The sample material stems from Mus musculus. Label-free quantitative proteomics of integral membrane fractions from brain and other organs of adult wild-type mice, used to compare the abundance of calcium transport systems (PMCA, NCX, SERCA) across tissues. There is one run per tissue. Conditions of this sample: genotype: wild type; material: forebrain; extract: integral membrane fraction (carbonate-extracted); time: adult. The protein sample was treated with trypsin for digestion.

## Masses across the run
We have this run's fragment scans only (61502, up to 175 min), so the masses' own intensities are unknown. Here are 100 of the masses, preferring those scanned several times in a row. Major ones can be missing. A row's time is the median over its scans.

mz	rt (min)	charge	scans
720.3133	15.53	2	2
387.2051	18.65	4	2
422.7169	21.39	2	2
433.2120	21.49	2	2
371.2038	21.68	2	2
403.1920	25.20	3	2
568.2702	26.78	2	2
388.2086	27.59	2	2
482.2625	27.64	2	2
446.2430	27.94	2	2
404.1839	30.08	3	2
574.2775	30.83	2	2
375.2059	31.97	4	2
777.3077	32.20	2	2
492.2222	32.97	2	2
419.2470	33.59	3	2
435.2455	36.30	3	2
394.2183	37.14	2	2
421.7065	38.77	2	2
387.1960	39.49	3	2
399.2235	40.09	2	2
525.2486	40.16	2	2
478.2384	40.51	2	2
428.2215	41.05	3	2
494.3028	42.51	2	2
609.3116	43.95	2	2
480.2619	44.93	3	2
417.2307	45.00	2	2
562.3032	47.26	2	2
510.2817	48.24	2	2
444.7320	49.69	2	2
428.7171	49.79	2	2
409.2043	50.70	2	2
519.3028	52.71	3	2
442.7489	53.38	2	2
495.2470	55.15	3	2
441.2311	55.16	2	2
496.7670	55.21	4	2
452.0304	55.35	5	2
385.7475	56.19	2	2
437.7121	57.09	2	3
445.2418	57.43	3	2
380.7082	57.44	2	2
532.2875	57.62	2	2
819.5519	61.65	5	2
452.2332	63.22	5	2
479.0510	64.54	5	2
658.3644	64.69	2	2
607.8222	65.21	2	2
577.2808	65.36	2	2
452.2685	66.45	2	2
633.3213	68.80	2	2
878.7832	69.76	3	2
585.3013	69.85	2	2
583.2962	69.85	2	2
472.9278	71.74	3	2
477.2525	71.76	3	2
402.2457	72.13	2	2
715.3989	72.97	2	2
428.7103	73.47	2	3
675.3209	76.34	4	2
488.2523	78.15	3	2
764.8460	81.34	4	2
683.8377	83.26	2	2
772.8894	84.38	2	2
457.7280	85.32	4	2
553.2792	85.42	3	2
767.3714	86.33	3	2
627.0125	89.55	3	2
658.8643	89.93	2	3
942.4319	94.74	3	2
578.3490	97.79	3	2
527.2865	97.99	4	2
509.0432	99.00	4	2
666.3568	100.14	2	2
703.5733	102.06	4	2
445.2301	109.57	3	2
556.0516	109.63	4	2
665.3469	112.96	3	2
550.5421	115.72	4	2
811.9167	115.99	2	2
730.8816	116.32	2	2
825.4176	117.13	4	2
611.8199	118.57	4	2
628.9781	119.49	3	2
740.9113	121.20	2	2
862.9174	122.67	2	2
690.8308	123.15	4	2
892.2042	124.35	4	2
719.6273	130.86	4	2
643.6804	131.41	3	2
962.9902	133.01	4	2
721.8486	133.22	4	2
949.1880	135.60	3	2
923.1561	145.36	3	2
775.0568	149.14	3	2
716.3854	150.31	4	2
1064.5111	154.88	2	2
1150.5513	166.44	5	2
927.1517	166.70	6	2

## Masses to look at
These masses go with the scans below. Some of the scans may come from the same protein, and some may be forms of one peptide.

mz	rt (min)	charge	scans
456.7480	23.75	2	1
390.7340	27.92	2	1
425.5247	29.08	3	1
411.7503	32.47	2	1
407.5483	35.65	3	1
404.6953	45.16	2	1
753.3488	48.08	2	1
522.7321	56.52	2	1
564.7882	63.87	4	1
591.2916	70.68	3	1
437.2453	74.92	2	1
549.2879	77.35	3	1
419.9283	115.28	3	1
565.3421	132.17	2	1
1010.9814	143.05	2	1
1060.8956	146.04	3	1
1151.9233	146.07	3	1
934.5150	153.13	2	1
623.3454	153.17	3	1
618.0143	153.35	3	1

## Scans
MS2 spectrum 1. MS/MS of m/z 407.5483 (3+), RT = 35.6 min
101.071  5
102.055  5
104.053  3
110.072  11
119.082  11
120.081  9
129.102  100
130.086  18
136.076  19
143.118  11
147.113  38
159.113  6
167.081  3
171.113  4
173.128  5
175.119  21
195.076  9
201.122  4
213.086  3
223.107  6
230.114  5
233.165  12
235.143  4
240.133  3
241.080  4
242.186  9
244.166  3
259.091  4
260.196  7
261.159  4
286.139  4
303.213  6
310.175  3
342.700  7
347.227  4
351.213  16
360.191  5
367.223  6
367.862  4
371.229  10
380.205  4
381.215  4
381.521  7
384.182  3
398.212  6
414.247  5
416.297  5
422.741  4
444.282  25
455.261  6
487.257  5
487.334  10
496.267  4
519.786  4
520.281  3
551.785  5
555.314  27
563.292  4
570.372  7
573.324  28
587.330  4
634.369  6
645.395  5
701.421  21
Marked peaks:
* 175.119 = y1 +R
* 303.213 = y2 +K
* 416.297 = y3 +L
* 487.334 = y4 +A
* 634.369 = y5 +M(+15.99)
* 367.223 = y6^2+ +V
* 496.267 = y8^2+ +EE
* 230.114 = b2 +TQ
* 570.372 = y5-64
* 422.741 = y7-18^2+
* 487.257 = y8-18^2+
* 551.785 = y9-17^2+
* 213.086 = b2-17
* 101.071 = immonium Q
* 102.055 = immonium E
* 104.053 = immonium M
Candidate: TQEEVM(+15.99)ALKR (highly likely)
Further peaks fit a co-eluting peptide: LKEPSIK (2+, m/z 407.76): y1 147.113, b2 242.186, y2 260.196, y3 347.227, b3 371.229, y4 444.282, b5 555.314, y5 573.324, y6 701.421

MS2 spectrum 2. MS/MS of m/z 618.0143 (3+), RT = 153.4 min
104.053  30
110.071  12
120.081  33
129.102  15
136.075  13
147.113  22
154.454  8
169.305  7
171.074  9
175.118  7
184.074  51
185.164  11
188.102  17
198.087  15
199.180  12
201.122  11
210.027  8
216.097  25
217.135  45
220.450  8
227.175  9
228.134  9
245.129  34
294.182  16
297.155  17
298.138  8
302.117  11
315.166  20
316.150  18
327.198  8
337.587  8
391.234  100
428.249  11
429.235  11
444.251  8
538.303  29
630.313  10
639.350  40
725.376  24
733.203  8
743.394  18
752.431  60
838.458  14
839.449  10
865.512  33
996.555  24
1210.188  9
Marked peaks:
* 147.113 = y1 +K
* 294.182 = y2 +F
* 391.234 = y3 +P
* 538.303 = y4 +F
* 639.350 = y5 +T
* 752.431 = y6 +L
* 865.512 = y7 +I
* 996.555 = y8 +M
* 216.097 = b2 +NT
* 315.166 = b3 +V
* 428.249 = b4 +I
* 630.313 = b6 +SD
* 743.394 = b7 +L
* 129.102 = y1-18
* 198.087 = b2-18
* 297.155 = b3-18
* 298.138 = b3-17
* 725.376 = b7-18
* 838.458 = b8-18
* 839.449 = b8-17
* 188.102 = a2
* 199.180 = int. LL-28
* 201.122 = int. TV
* 217.135 = int. LM-28
* 227.175 = int. LL
* 245.129 = int. LM
* 316.150 = int. ISD
* 429.235 = int. ISDL
* 104.053 = immonium M
* 120.081 = immonium F
Candidate: NTVISDLLMILTFPFK (almost certain)

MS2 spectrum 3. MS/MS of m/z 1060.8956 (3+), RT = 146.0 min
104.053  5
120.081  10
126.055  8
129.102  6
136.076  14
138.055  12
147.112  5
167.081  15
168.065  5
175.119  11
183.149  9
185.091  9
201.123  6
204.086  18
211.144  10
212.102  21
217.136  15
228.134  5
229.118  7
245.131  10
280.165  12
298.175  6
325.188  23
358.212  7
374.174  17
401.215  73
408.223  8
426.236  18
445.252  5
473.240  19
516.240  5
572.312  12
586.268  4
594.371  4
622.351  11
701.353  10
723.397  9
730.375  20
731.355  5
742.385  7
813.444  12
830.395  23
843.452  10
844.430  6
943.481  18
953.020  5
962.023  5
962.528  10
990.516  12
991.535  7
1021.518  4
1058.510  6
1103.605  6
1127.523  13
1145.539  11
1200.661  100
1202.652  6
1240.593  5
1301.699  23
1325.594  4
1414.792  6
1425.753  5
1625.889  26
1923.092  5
Marked peaks:
* 175.119 = y1 +R
* 401.215 = y3 +PE
* 516.240 = y4 +D
* 730.375 = y6 +TI
* 843.452 = y7 +I
* 990.516 = y8 +F
* 1103.605 = y9 +L
* 1200.661 = y10 +P
* 1301.699 = y11 +T
* 1414.792 = y12 +L
* 1625.889 = y14 +PN
* 813.444 = y14^2+
* 962.023 = y17^2+ +PSL
* 245.131 = b2 +MI
* 374.174 = b3 +E
* 473.240 = b4 +V
* 572.312 = b5 +V
* 701.353 = b6 +E
* 830.395 = b7 +E
* 943.481 = b8 +I
* 1058.510 = b9 +D
* 1145.539 = b10 +S
* 953.020 = y17-18^2+
* 1127.523 = b10-18
* 217.136 = a2
* 167.081 = int. PS-18
* 183.149 = int. IP-28
* 185.091 = int. PS
* 201.123 = int. SI
* 211.144 = int. IP
* 212.102 = int. PN
* 228.134 = int. NL
* 229.118 = int. EV
* 280.165 = int. SIP-18
* 298.175 = int. SIP
* 325.188 = int. LPN
* 358.212 = int. PLF
* 426.236 = int. PNLT
* 622.351 = int. PSLPNL
* 104.053 = immonium M
* 120.081 = immonium F
* 962.528 = y17^2+ iso1
Candidate: MIEVVEEIDSIPSLPNLTPLFITIDPER (almost certain)

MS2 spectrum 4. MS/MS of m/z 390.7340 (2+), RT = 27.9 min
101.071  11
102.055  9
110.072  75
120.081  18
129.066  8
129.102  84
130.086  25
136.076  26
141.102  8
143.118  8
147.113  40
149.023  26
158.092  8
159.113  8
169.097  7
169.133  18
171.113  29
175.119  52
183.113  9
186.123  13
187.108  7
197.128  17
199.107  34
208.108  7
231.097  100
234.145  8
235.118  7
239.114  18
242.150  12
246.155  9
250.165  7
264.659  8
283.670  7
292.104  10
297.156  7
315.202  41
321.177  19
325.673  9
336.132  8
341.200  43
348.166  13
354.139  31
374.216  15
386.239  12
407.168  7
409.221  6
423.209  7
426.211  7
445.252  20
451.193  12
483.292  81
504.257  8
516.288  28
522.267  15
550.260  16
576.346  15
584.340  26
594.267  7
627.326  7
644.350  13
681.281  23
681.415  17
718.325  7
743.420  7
Marked peaks:
* 147.113 = y1 +K
* 315.202 = y3 +PA
* 386.239 = y4 +A
* 483.292 = y5 +P
* 242.150 = y5^2+
* 584.340 = y6 +T
* 341.200 = y7^2+ +P
* 197.128 = b2 +VP
* 129.102 = y1-18
* 130.086 = y1-17
* 283.670 = y6-18^2+
* 169.133 = a2
Candidate: VPTPAPAK (almost certain)
Further peaks fit a co-eluting peptide: LGKEVQAAQAR (3+, m/z 390.89): b2 171.113, y1 175.119, y2 246.155, y3 374.216, y4 445.252, y5 516.288, y6 644.350, y7 743.420

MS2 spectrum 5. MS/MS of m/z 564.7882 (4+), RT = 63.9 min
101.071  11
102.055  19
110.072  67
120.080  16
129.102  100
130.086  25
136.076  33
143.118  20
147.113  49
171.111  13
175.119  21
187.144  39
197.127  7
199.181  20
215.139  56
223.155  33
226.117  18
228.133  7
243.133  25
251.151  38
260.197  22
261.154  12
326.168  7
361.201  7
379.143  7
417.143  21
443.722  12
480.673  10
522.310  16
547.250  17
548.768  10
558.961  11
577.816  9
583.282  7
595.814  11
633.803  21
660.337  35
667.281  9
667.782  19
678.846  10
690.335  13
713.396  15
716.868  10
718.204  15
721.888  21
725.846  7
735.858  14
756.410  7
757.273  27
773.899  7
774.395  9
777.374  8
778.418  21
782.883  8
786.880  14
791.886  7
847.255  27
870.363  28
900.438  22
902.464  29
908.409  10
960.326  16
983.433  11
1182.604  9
Marked peaks:
* 147.113 = y1 +K
* 260.197 = y2 +L
* 577.816 = y9^2+
* 678.846 = y11^2+ +SD
* 735.858 = y12^2+ +N
* 243.133 = b2 +LE
* 900.438 = b8
* 129.102 = y1-18
* 130.086 = y1-17
* 326.168 = b3-18
* 215.139 = a2
* 101.071 = immonium Q
* 102.055 = immonium E
* 110.072 = immonium H
Candidate: LETLSNQNSDC(+57.02)KQHIEVLK (highly likely)

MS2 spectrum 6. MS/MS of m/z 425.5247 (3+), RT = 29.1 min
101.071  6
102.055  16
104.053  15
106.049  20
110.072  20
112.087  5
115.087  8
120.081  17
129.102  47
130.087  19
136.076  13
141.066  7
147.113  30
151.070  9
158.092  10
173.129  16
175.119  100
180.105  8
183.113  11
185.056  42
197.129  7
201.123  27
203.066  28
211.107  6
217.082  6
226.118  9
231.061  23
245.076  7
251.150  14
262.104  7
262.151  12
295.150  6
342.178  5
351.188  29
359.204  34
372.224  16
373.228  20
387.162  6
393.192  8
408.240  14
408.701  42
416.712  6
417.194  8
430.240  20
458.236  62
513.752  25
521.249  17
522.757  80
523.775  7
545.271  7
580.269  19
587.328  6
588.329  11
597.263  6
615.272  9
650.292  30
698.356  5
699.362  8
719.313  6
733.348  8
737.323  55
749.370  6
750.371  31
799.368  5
Marked peaks:
* 175.119 = y1 +R
* 262.151 = y2 +S
* 359.204 = y3 +P
* 180.105 = y3^2+
* 430.240 = y4 +A
* 545.271 = y5 +D
* 351.188 = y6^2+ +R
* 408.701 = y7^2+ +D
* 458.236 = y8^2+ +V
* 522.757 = y9^2+ +E
* 580.269 = y10^2+ +D
* 231.061 = b2 +DD
* 158.092 = y1-17
* 342.178 = y3-17
* 799.368 = y7-17
* 513.752 = y9-18^2+
* 203.066 = a2
* 217.082 = int. DE-28
* 245.076 = int. DE
* 387.162 = int. DRD
* 102.055 = immonium E
* 112.087 = immonium R-17
Candidate: DDEVDRDAPSR (almost certain)

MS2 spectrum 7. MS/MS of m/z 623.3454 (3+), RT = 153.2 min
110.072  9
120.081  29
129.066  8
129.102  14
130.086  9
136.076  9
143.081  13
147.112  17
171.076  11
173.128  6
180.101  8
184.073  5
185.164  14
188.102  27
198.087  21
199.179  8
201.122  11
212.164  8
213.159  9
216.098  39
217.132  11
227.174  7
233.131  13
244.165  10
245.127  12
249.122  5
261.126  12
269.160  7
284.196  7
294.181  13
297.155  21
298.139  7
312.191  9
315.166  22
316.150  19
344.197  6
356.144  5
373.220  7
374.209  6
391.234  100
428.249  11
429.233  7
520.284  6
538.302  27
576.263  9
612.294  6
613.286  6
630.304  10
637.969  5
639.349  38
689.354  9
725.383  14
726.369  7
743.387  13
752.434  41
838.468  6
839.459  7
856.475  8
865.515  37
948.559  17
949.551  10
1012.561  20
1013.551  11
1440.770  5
Against scan 2, this peptide measures about 15.99 Da heavier. Shared peaks include scan 2's b7, y1, y2, y3, y4, y5, y6 and y7. Shifted by that mass: that scan's y8 to 1012.561.
Marked peaks:
* 147.112 = y1 +K
* 294.181 = y2 +F
* 391.234 = y3 +P
* 538.302 = y4 +F
* 639.349 = y5 +T
* 752.434 = y6 +L
* 865.515 = y7 +I
* 1012.561 = y8 +M(+15.99)
* 1440.770 = y12
* 216.098 = b2 +NT
* 315.166 = b3 +V
* 428.249 = b4 +I
* 630.304 = b6 +SD
* 743.387 = b7 +L
* 856.475 = b8 +L
* 129.102 = y1-18
* 130.086 = y1-17
* 373.220 = y3-18
* 374.209 = y3-17
* 948.559 = y8-64
* 198.087 = b2-18
* 297.155 = b3-18
* 298.139 = b3-17
* 612.294 = b6-18
* 613.286 = b6-17
* 725.383 = b7-18
* 726.369 = b7-17
* 838.468 = b8-18
* 188.102 = a2
* 173.128 = int. TV-28
* 185.164 = int. VI-28
* 199.179 = int. LL-28
* 201.122 = int. TV
* 213.159 = int. VI
* 217.132 = int. FP-28
* 227.174 = int. LL
* 233.131 = int. LM(+15.99)-28
* 245.127 = int. FP
* 249.122 = int. TF
* 261.126 = int. LM(+15.99)
* 316.150 = int. ISD
* 429.233 = int. ISDL
* 120.081 = immonium F
Candidate: NTVISDLLM(+15.99)ILTFPFK (almost certain)

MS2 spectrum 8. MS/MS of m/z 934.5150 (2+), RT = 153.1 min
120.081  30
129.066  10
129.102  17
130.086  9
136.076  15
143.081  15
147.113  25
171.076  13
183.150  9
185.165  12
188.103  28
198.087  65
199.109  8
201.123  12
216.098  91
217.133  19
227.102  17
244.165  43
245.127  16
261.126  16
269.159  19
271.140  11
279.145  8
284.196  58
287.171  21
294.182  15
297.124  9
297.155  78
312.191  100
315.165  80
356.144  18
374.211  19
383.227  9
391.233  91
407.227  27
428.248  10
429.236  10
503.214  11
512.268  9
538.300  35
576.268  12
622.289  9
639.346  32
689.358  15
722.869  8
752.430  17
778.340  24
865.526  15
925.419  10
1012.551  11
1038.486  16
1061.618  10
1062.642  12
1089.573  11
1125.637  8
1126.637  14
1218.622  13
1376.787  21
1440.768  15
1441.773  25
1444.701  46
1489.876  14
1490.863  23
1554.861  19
Same neutral mass as scan 7, at another charge and at about the same time. Shared peaks include that scan's y2, y3, y4, y5, y6, y7, y8 and y12.
Marked peaks:
* 147.113 = y1 +K
* 294.182 = y2 +F
* 391.233 = y3 +P
* 538.300 = y4 +F
* 639.346 = y5 +T
* 752.430 = y6 +L
* 865.526 = y7 +I
* 1012.551 = y8 +M(+15.99)
* 1125.637 = y9 +L
* 1440.768 = y12 +SDL
* 216.098 = b2 +NT
* 315.165 = b3 +V
* 428.248 = b4 +I
* 129.102 = y1-18
* 130.086 = y1-17
* 374.211 = y3-17
* 1376.787 = y12-64
* 198.087 = b2-18
* 297.155 = b3-18
* 188.103 = a2
* 287.171 = a3
* 201.123 = int. TV
* 217.133 = int. FP-28
* 245.127 = int. FP
* 261.126 = int. LM(+15.99)
* 429.236 = int. ISDL
* 120.081 = immonium F
* 1441.773 = y12 iso1
Candidate: NTVISDLLM(+15.99)ILTFPFK (almost certain)

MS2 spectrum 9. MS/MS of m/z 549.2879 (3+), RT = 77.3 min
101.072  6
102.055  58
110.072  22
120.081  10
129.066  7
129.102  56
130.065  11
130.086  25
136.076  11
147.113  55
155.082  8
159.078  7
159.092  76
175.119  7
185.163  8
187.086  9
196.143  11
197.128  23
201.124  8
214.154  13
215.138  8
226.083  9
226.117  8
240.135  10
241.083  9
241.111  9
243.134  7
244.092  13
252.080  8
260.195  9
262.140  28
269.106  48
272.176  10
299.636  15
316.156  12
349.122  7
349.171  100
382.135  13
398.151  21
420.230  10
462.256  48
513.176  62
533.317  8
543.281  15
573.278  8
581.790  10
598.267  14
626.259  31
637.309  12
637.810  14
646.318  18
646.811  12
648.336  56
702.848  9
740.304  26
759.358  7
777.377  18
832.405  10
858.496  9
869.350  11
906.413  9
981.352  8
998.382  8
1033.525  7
Marked peaks:
* 147.113 = y1 +K
* 260.195 = y2 +I
* 420.230 = y3 +C(+57.02)
* 533.317 = y4 +L
* 1033.525 = y8
* 581.790 = y9^2+ +E
* 646.318 = y10^2+ +E
* 702.848 = y11^2+ +L
* 129.102 = y1-18
* 130.086 = y1-17
* 573.278 = y9-17^2+
* 637.309 = y10-18^2+
* 637.810 = y10-17^2+
* 101.072 = a1
* 214.154 = a2
* 543.281 = parent-18^3+
* 102.055 = immonium E
Candidate: QLLEENEEKLC(+57.02)IK (almost certain)

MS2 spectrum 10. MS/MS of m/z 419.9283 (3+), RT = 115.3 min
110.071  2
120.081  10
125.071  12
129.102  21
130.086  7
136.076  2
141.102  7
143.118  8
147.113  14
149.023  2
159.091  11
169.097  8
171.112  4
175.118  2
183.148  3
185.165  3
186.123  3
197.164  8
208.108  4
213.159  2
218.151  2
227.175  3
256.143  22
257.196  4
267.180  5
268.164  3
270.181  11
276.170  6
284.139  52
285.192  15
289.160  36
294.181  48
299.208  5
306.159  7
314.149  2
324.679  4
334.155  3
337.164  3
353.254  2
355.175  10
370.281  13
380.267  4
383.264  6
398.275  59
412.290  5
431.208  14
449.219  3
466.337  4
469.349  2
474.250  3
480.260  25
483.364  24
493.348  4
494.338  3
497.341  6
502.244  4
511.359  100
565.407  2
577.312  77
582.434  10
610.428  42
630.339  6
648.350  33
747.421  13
Marked peaks:
* 147.113 = y1 +K
* 294.181 = y2 +F
* 480.260 = y3 +W
* 577.312 = y4 +P
* 289.160 = y4^2+
* 648.350 = y5 +A
* 324.679 = y5^2+
* 747.421 = y6 +V
* 186.123 = b2 +KG
* 285.192 = b3 +V
* 398.275 = b4 +L
* 511.359 = b5 +L
* 610.428 = b6 +V
* 129.102 = y1-18
* 130.086 = y1-17
* 276.170 = y2-18
* 169.097 = b2-17
* 267.180 = b3-18
* 268.164 = b3-17
* 380.267 = b4-18
* 493.348 = b5-18
* 494.338 = b5-17
* 257.196 = a3
* 370.281 = a4
* 483.364 = a5
* 582.434 = a6
* 143.118 = int. VA-28
* 171.112 = int. VA
* 185.165 = int. VL-28
* 213.159 = int. VL
* 227.175 = int. LL
* 256.143 = int. PW-28
* 270.181 = int. GVL
* 284.139 = int. PW
* 306.159 = int. WF-28
* 334.155 = int. WF
* 355.175 = int. APW
* 383.264 = int. GVLL
* 431.208 = int. PWF
* 502.244 = int. APWF
* 120.081 = immonium F
* 159.091 = immonium W
Candidate: KGVLLVAPWFK (almost certain)

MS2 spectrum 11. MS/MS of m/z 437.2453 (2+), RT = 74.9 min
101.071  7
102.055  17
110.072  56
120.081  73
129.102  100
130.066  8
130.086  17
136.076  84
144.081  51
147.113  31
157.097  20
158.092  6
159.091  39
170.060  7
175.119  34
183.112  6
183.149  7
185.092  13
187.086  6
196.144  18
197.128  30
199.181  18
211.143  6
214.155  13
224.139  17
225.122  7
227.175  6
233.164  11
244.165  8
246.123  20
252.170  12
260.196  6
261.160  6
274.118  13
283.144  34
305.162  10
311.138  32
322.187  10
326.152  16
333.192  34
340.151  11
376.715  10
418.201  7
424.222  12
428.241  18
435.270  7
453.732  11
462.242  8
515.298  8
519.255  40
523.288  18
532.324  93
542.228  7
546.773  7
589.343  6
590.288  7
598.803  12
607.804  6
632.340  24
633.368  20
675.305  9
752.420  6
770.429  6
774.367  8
Marked peaks:
* 147.113 = y1 +K
* 333.192 = y2 +W
* 519.255 = y4 +GE
* 632.340 = y5 +I
* 129.102 = y1-18
* 130.086 = y1-17
* 224.139 = b2-18
* 225.122 = b2-17
* 523.288 = b5-18
* 101.071 = a1
* 214.155 = a2
* 428.241 = parent-18^2+
* 102.055 = immonium E
* 159.091 = immonium W
Candidate: QLIGEWK (almost certain)

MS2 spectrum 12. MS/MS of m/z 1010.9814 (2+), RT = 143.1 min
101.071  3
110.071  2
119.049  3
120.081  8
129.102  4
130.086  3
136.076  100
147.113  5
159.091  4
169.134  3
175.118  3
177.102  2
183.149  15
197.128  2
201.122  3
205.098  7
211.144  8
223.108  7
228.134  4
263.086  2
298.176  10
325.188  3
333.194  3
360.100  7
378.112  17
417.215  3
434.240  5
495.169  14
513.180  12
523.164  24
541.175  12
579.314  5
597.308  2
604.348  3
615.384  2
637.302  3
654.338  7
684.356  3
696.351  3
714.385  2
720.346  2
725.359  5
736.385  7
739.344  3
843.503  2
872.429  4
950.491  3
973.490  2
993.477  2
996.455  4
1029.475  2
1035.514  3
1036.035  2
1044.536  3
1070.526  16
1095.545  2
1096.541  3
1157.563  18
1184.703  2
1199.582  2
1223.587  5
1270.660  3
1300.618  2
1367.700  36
Marked peaks:
* 147.113 = y1 +K
* 333.194 = y2 +W
* 434.240 = y3 +T
* 597.308 = y4 +Y
* 725.359 = y6 +AG
* 872.429 = y7 +F
* 973.490 = y8 +T
* 1070.526 = y9 +P
* 1157.563 = y10 +S
* 1270.660 = y11 +I
* 1367.700 = y12 +P
* 684.356 = y12^2+
* 378.112 = b3 +C(+39.99)FS
* 541.175 = b4 +Y
* 129.102 = y1-18
* 130.086 = y1-17
* 417.215 = y3-17
* 637.302 = y5-17
* 360.100 = b3-18
* 523.164 = b4-18
* 263.086 = a2
* 513.180 = a4
* 183.149 = int. LP-28
* 201.122 = int. IS
* 211.144 = int. LP
* 298.176 = int. PIS
* 120.081 = immonium F
* 136.076 = immonium Y
* 159.091 = immonium W
Candidate: C(+39.99)FSYLPISPTFAGYTWK (more likely than not)

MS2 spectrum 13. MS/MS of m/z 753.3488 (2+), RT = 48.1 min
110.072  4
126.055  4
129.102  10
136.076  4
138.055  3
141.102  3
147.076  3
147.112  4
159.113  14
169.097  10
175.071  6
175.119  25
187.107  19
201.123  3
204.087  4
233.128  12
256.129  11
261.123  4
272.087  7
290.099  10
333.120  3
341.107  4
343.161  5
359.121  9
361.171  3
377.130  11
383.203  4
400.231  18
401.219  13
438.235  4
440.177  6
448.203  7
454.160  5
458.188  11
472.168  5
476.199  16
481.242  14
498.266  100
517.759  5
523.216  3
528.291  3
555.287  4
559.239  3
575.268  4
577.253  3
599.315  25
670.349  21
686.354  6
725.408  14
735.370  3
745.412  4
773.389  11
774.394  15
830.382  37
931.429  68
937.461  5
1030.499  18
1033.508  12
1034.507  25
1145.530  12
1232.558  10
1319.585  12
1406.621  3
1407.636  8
Marked peaks:
* 175.119 = y1 +R
* 401.219 = y3 +PE
* 498.266 = y4 +P
* 599.315 = y5 +T
* 670.349 = y6 +A
* 830.382 = y7 +C(+57.02)
* 931.429 = y8 +T
* 1030.499 = y9 +V
* 1145.530 = y10 +D
* 1232.558 = y11 +S
* 1319.585 = y12 +S
* 1406.621 = y13 +S
* 187.107 = b2 +VS
* 361.171 = b4 +SS
* 476.199 = b5 +D
* 575.268 = b6 +V
* 383.203 = y3-18
* 481.242 = y4-17
* 169.097 = b2-18
* 256.129 = b3-18
* 343.161 = b4-18
* 458.188 = b5-18
* 159.113 = a2
* 448.203 = a5
* 147.076 = int. SS-28
* 175.071 = int. SS
* 201.123 = int. VT
* 272.087 = int. SSD-18
* 290.099 = int. SSD
* 333.120 = int. TC(+57.02)A
* 377.130 = int. SSSD
Candidate: VSSSDVTC(+57.02)ATPPER (almost certain)

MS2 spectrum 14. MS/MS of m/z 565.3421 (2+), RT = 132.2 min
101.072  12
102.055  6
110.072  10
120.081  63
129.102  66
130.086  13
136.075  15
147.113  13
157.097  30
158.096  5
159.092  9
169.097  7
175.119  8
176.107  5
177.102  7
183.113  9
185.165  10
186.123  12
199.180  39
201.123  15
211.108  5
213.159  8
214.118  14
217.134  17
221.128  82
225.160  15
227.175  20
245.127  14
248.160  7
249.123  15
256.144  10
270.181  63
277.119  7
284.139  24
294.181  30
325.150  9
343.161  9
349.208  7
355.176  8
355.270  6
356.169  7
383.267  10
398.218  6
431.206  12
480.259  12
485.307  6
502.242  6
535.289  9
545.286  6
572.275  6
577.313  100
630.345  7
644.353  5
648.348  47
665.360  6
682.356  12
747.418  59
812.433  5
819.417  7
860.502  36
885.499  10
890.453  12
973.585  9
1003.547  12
Against scan 10, this peptide measures about 128.09 Da lighter. Shared peaks include that scan's y1, y2, y3, y4, y5 and y6. Shifted by that mass: that scan's b3 to 157.097 (b2 here), b4 to 270.181 (b3 here), b5 to 383.267 (b4 here).
Marked peaks:
* 147.113 = y1 +K
* 294.181 = y2 +F
* 480.259 = y3 +W
* 577.313 = y4 +P
* 648.348 = y5 +A
* 747.418 = y6 +V
* 860.502 = y7 +L
* 973.585 = y8 +L
* 157.097 = b2 +GV
* 270.181 = b3 +L
* 383.267 = b4 +L
* 130.086 = y1-17
* 129.102 = a2
* 355.270 = a4
* 169.097 = int. AP
* 185.165 = int. VL-28
* 199.180 = int. LL-28
* 213.159 = int. VL
* 227.175 = int. LL
* 256.144 = int. PW-28
* 284.139 = int. PW
* 355.176 = int. APW
* 431.206 = int. PWF
* 502.242 = int. APWF
* 120.081 = immonium F
* 159.092 = immonium W
Candidate: GVLLVAPWFK (almost certain)
Further peaks fit a co-eluting peptide: TFEVNVLAHFWTTK (3+, m/z 564.96): y2 248.160, b2 249.123, y3 349.208, y4 535.289, y5 682.356, y6 819.417, y7 890.453

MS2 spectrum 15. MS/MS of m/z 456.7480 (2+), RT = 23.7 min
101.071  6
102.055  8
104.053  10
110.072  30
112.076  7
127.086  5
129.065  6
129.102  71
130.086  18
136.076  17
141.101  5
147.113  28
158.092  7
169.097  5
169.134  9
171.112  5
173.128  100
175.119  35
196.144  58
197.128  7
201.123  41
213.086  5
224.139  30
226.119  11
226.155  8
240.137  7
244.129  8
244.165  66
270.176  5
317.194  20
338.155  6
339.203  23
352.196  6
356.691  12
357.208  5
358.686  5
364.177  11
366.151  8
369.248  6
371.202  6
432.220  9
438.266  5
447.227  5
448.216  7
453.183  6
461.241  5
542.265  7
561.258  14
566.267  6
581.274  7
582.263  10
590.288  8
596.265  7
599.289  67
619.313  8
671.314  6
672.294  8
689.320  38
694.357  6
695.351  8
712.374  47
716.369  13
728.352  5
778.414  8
Marked peaks:
* 147.113 = y1 +K
* 371.202 = y3 +HS
* 542.265 = y5 +GN
* 599.289 = y6 +G
* 712.374 = y7 +I
* 356.691 = y7^2+
* 201.123 = b2 +SL
* 129.102 = y1-18
* 130.086 = y1-17
* 581.274 = y6-18
* 582.263 = y6-17
* 694.357 = y7-18
* 695.351 = y7-17
* 173.128 = a2
* 366.151 = int. GGNH
* 110.072 = immonium H
Candidate: SLIGGNHSK (almost certain)

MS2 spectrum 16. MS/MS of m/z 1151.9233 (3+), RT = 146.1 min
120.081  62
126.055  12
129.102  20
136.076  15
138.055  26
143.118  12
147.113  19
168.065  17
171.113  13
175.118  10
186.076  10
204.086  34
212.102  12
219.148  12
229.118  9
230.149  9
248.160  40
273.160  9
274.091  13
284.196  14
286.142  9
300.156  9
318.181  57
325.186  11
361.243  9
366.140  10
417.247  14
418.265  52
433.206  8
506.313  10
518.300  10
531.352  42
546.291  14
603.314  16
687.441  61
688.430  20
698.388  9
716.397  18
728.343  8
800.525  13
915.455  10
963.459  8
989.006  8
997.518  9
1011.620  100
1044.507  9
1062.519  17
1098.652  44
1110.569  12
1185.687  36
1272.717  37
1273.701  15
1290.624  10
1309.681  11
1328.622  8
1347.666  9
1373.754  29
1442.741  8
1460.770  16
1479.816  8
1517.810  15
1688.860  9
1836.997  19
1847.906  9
Marked peaks:
* 147.113 = y1 +K
* 248.160 = y2 +T
* 361.243 = y3 +I
* 418.265 = y4 +G
* 531.352 = y5 +L
* 687.441 = y7 +GV
* 800.525 = y8 +I
* 1011.620 = y10 +PN
* 506.313 = y10^2+
* 1098.652 = y11 +S
* 1185.687 = y12 +S
* 1272.717 = y13 +S
* 1373.754 = y14 +T
* 1517.810 = y16 +GS
* 1688.860 = y18 +GN
* 997.518 = y21^2+ +FGT
* 171.113 = b2 +GI
* 318.181 = b3 +F
* 417.247 = b4 +V
* 546.291 = b5 +E
* 603.314 = b6 +G
* 716.397 = b7 +L
* 963.459 = b9 +SC(+57.02)
* 1062.519 = b10 +V
* 1290.624 = b12 +LD
* 1347.666 = b13 +G
* 129.102 = y1-18
* 230.149 = y2-18
* 915.455 = y20-17^2+
* 989.006 = y21-17^2+
* 698.388 = b7-18
* 1044.507 = b10-18
* 1442.741 = b14-18
* 143.118 = a2
* 518.300 = a5
* 212.102 = int. PN
* 229.118 = int. VE
* 284.196 = int. LGI
* 286.142 = int. VEG
* 300.156 = int. EGL
* 325.186 = int. PNI
* 433.206 = int. FVEG
* 120.081 = immonium F
Candidate: GIFVEGLSC(+57.02)VLDGIFGTGNGSTSSSPNIGVLGITK (almost certain)

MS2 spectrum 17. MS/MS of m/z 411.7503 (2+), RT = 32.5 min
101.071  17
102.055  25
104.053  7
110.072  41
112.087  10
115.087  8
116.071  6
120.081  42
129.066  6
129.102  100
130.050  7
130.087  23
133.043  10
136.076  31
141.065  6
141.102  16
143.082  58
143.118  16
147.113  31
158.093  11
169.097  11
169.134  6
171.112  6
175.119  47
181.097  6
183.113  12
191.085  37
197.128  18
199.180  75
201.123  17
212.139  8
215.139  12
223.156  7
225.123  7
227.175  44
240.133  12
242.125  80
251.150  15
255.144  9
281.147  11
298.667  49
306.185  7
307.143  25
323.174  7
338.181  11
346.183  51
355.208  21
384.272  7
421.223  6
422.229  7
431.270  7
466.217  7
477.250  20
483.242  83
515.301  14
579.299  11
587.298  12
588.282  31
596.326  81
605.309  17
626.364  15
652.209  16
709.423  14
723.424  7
Marked peaks:
* 175.119 = y1 +R
* 346.183 = y3 +GN
* 483.242 = y4 +H
* 242.125 = y4^2+
* 596.326 = y5 +L
* 298.667 = y5^2+
* 355.208 = y6^2+ +L
* 227.175 = b2 +LL
* 158.093 = y1-17
* 466.217 = y4-17
* 579.299 = y5-17
* 199.180 = a2
* 223.156 = int. LH-28
* 251.150 = int. LH
* 110.072 = immonium H
* 112.087 = immonium R-17
Candidate: LLLHGNR (almost certain)

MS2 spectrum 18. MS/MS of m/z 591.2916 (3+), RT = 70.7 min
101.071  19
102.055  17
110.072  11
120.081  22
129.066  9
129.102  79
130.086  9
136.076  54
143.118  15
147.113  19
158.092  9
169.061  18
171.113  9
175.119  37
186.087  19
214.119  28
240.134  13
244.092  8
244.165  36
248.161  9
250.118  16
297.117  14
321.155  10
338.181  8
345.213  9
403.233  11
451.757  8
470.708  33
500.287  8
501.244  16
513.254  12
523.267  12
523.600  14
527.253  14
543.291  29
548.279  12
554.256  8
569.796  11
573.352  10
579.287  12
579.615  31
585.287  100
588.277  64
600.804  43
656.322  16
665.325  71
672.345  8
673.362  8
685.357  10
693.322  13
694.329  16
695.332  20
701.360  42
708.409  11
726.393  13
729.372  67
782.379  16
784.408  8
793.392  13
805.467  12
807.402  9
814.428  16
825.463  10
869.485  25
Marked peaks:
* 175.119 = y1 +R
* 338.181 = y2 +Y
* 501.244 = y3 +Y
* 588.277 = y4 +S
* 701.360 = y5 +L
* 543.291 = y8^2+ +RDI
* 600.804 = y9^2+ +D
* 665.325 = y10^2+ +E
* 729.372 = y11^2+ +K
* 548.279 = y13^3+ +GQ
* 158.092 = y1-17
* 321.155 = y2-17
* 656.322 = y10-18^2+
* 169.061 = b2-18
* 297.117 = b3-18
* 554.256 = b5-18
* 470.708 = b8-18^2+
* 527.253 = b9-18^2+
* 102.055 = a1
* 585.287 = parent-18^3+
* 186.087 = int. GQ
* 101.071 = immonium Q
* 136.076 = immonium Y
Candidate: EGQKEDRDILSYYR (almost certain)

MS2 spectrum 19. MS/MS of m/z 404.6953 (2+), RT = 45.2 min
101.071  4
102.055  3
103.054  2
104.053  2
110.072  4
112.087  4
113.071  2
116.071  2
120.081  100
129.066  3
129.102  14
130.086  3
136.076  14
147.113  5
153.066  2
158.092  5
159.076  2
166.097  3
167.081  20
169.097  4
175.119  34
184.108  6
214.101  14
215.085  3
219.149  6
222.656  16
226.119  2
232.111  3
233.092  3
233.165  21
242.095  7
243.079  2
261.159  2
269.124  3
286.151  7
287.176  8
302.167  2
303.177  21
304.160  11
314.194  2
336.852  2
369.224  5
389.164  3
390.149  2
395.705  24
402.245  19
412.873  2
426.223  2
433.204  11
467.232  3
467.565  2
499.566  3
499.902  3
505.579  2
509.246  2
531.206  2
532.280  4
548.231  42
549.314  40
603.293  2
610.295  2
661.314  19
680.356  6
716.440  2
Marked peaks:
* 147.113 = y1 +K
* 261.159 = y2 +N
* 232.111 = y4^2+ +SD
* 661.314 = y6 +PT
* 433.204 = b4
* 548.231 = b5 +D
* 129.102 = y1-18
* 130.086 = y1-17
* 120.081 = immonium F
Candidate: FPTSDNK (highly likely)

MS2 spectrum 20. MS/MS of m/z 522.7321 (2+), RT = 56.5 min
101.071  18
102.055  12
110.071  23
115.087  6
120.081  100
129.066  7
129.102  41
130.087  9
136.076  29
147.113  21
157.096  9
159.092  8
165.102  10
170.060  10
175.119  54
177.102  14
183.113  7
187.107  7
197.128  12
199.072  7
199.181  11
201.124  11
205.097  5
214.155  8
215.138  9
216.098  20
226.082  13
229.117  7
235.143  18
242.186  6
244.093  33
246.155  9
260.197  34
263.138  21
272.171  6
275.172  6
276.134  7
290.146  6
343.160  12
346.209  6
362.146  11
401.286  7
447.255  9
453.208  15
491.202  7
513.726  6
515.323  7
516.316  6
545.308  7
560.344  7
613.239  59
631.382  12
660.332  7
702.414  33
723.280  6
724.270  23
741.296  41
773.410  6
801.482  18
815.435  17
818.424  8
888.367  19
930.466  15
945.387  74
Marked peaks:
* 175.119 = y1 +R
* 290.146 = y2 +D
* 453.208 = y3 +Y
* 613.239 = y4 +C(+57.02)
* 741.296 = y5 +Q
* 888.367 = y6 +F
* 945.387 = y7 +G
* 157.096 = b2 +VG
* 723.280 = y5-18
* 724.270 = y5-17
* 362.146 = y5-18^2+
* 129.102 = a2
* 513.726 = parent-18^2+
* 177.102 = int. GF-28
* 205.097 = int. GF
* 276.134 = int. FQ
* 101.071 = immonium Q
* 120.081 = immonium F
* 136.076 = immonium Y
Candidate: VGFQC(+57.02)YDR (almost certain)

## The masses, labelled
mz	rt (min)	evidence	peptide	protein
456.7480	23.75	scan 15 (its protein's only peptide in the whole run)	SLIGGNHSK	Slitrk4 (rests on one peptide)
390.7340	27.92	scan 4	VPTPAPAK	Plppr3
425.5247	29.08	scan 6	DDEVDRDAPSR	Itpr1
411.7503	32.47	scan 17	LLLHGNR	Rtn4rl2
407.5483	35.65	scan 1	TQEEVM(+15.99)ALKR	Erc2
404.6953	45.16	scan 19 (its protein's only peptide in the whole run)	FPTSDNK	Inpp4b (rests on one peptide)
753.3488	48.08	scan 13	VSSSDVTC(+57.02)ATPPER	Rtn4rl2
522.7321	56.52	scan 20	VGFQC(+57.02)YDR	Plppr3
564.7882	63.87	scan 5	LETLSNQNSDC(+57.02)KQHIEVLK	Erc2
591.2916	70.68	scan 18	EGQKEDRDILSYYR	Itpr1
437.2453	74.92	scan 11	QLIGEWK	Plppr3
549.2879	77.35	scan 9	QLLEENEEKLC(+57.02)IK	Itpr1
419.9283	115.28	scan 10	KGVLLVAPWFK	Slc23a2
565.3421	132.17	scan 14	GVLLVAPWFK	Slc23a2
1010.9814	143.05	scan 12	C(+39.99)FSYLPISPTFAGYTWK (uncertain)	Slc23a2, if the peptide is right
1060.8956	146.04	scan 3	MIEVVEEIDSIPSLPNLTPLFITIDPER	Sco1
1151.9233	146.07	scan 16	GIFVEGLSC(+57.02)VLDGIFGTGNGSTSSSPNIGVLGITK	Slc23a2
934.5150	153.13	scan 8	NTVISDLLM(+15.99)ILTFPFK	P2ry12
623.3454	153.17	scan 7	NTVISDLLM(+15.99)ILTFPFK	P2ry12
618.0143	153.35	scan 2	NTVISDLLMILTFPFK	P2ry12

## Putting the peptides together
- Scans 1 and 5: 2 peptides of ERC protein 2 (Erc2, Q6PH08). These scans cover residues 457-475 and 883-892 of its 957 residues.
- Scans 4, 11 and 20: 3 peptides of Phospholipid phosphatase-related protein type 3 (Plppr3, Q7TPB0). These scans cover residues 50-57, 291-298 and 404-410 of its 716 residues.
- Scans 6, 9 and 18: 3 peptides of Inositol 1,4,5-trisphosphate-gated calcium channel ITPR1 (Itpr1, P11881). These scans cover residues 721-734, 1661-1673 and 1887-1897 of its 2749 residues.
- Scans 10, 14 and 16: 3 peptides of Solute carrier family 23 member 2 (Slc23a2, Q9EPR4). These scans cover residues 351-361 and 416-450 of its 648 residues. Scan 12 may belong here too.
- Scans 13 and 17: 2 peptides of Reticulon-4 receptor-like 2 (Rtn4rl2, Q7M6Z0). These scans cover residues 208-214 and 281-294 of its 420 residues.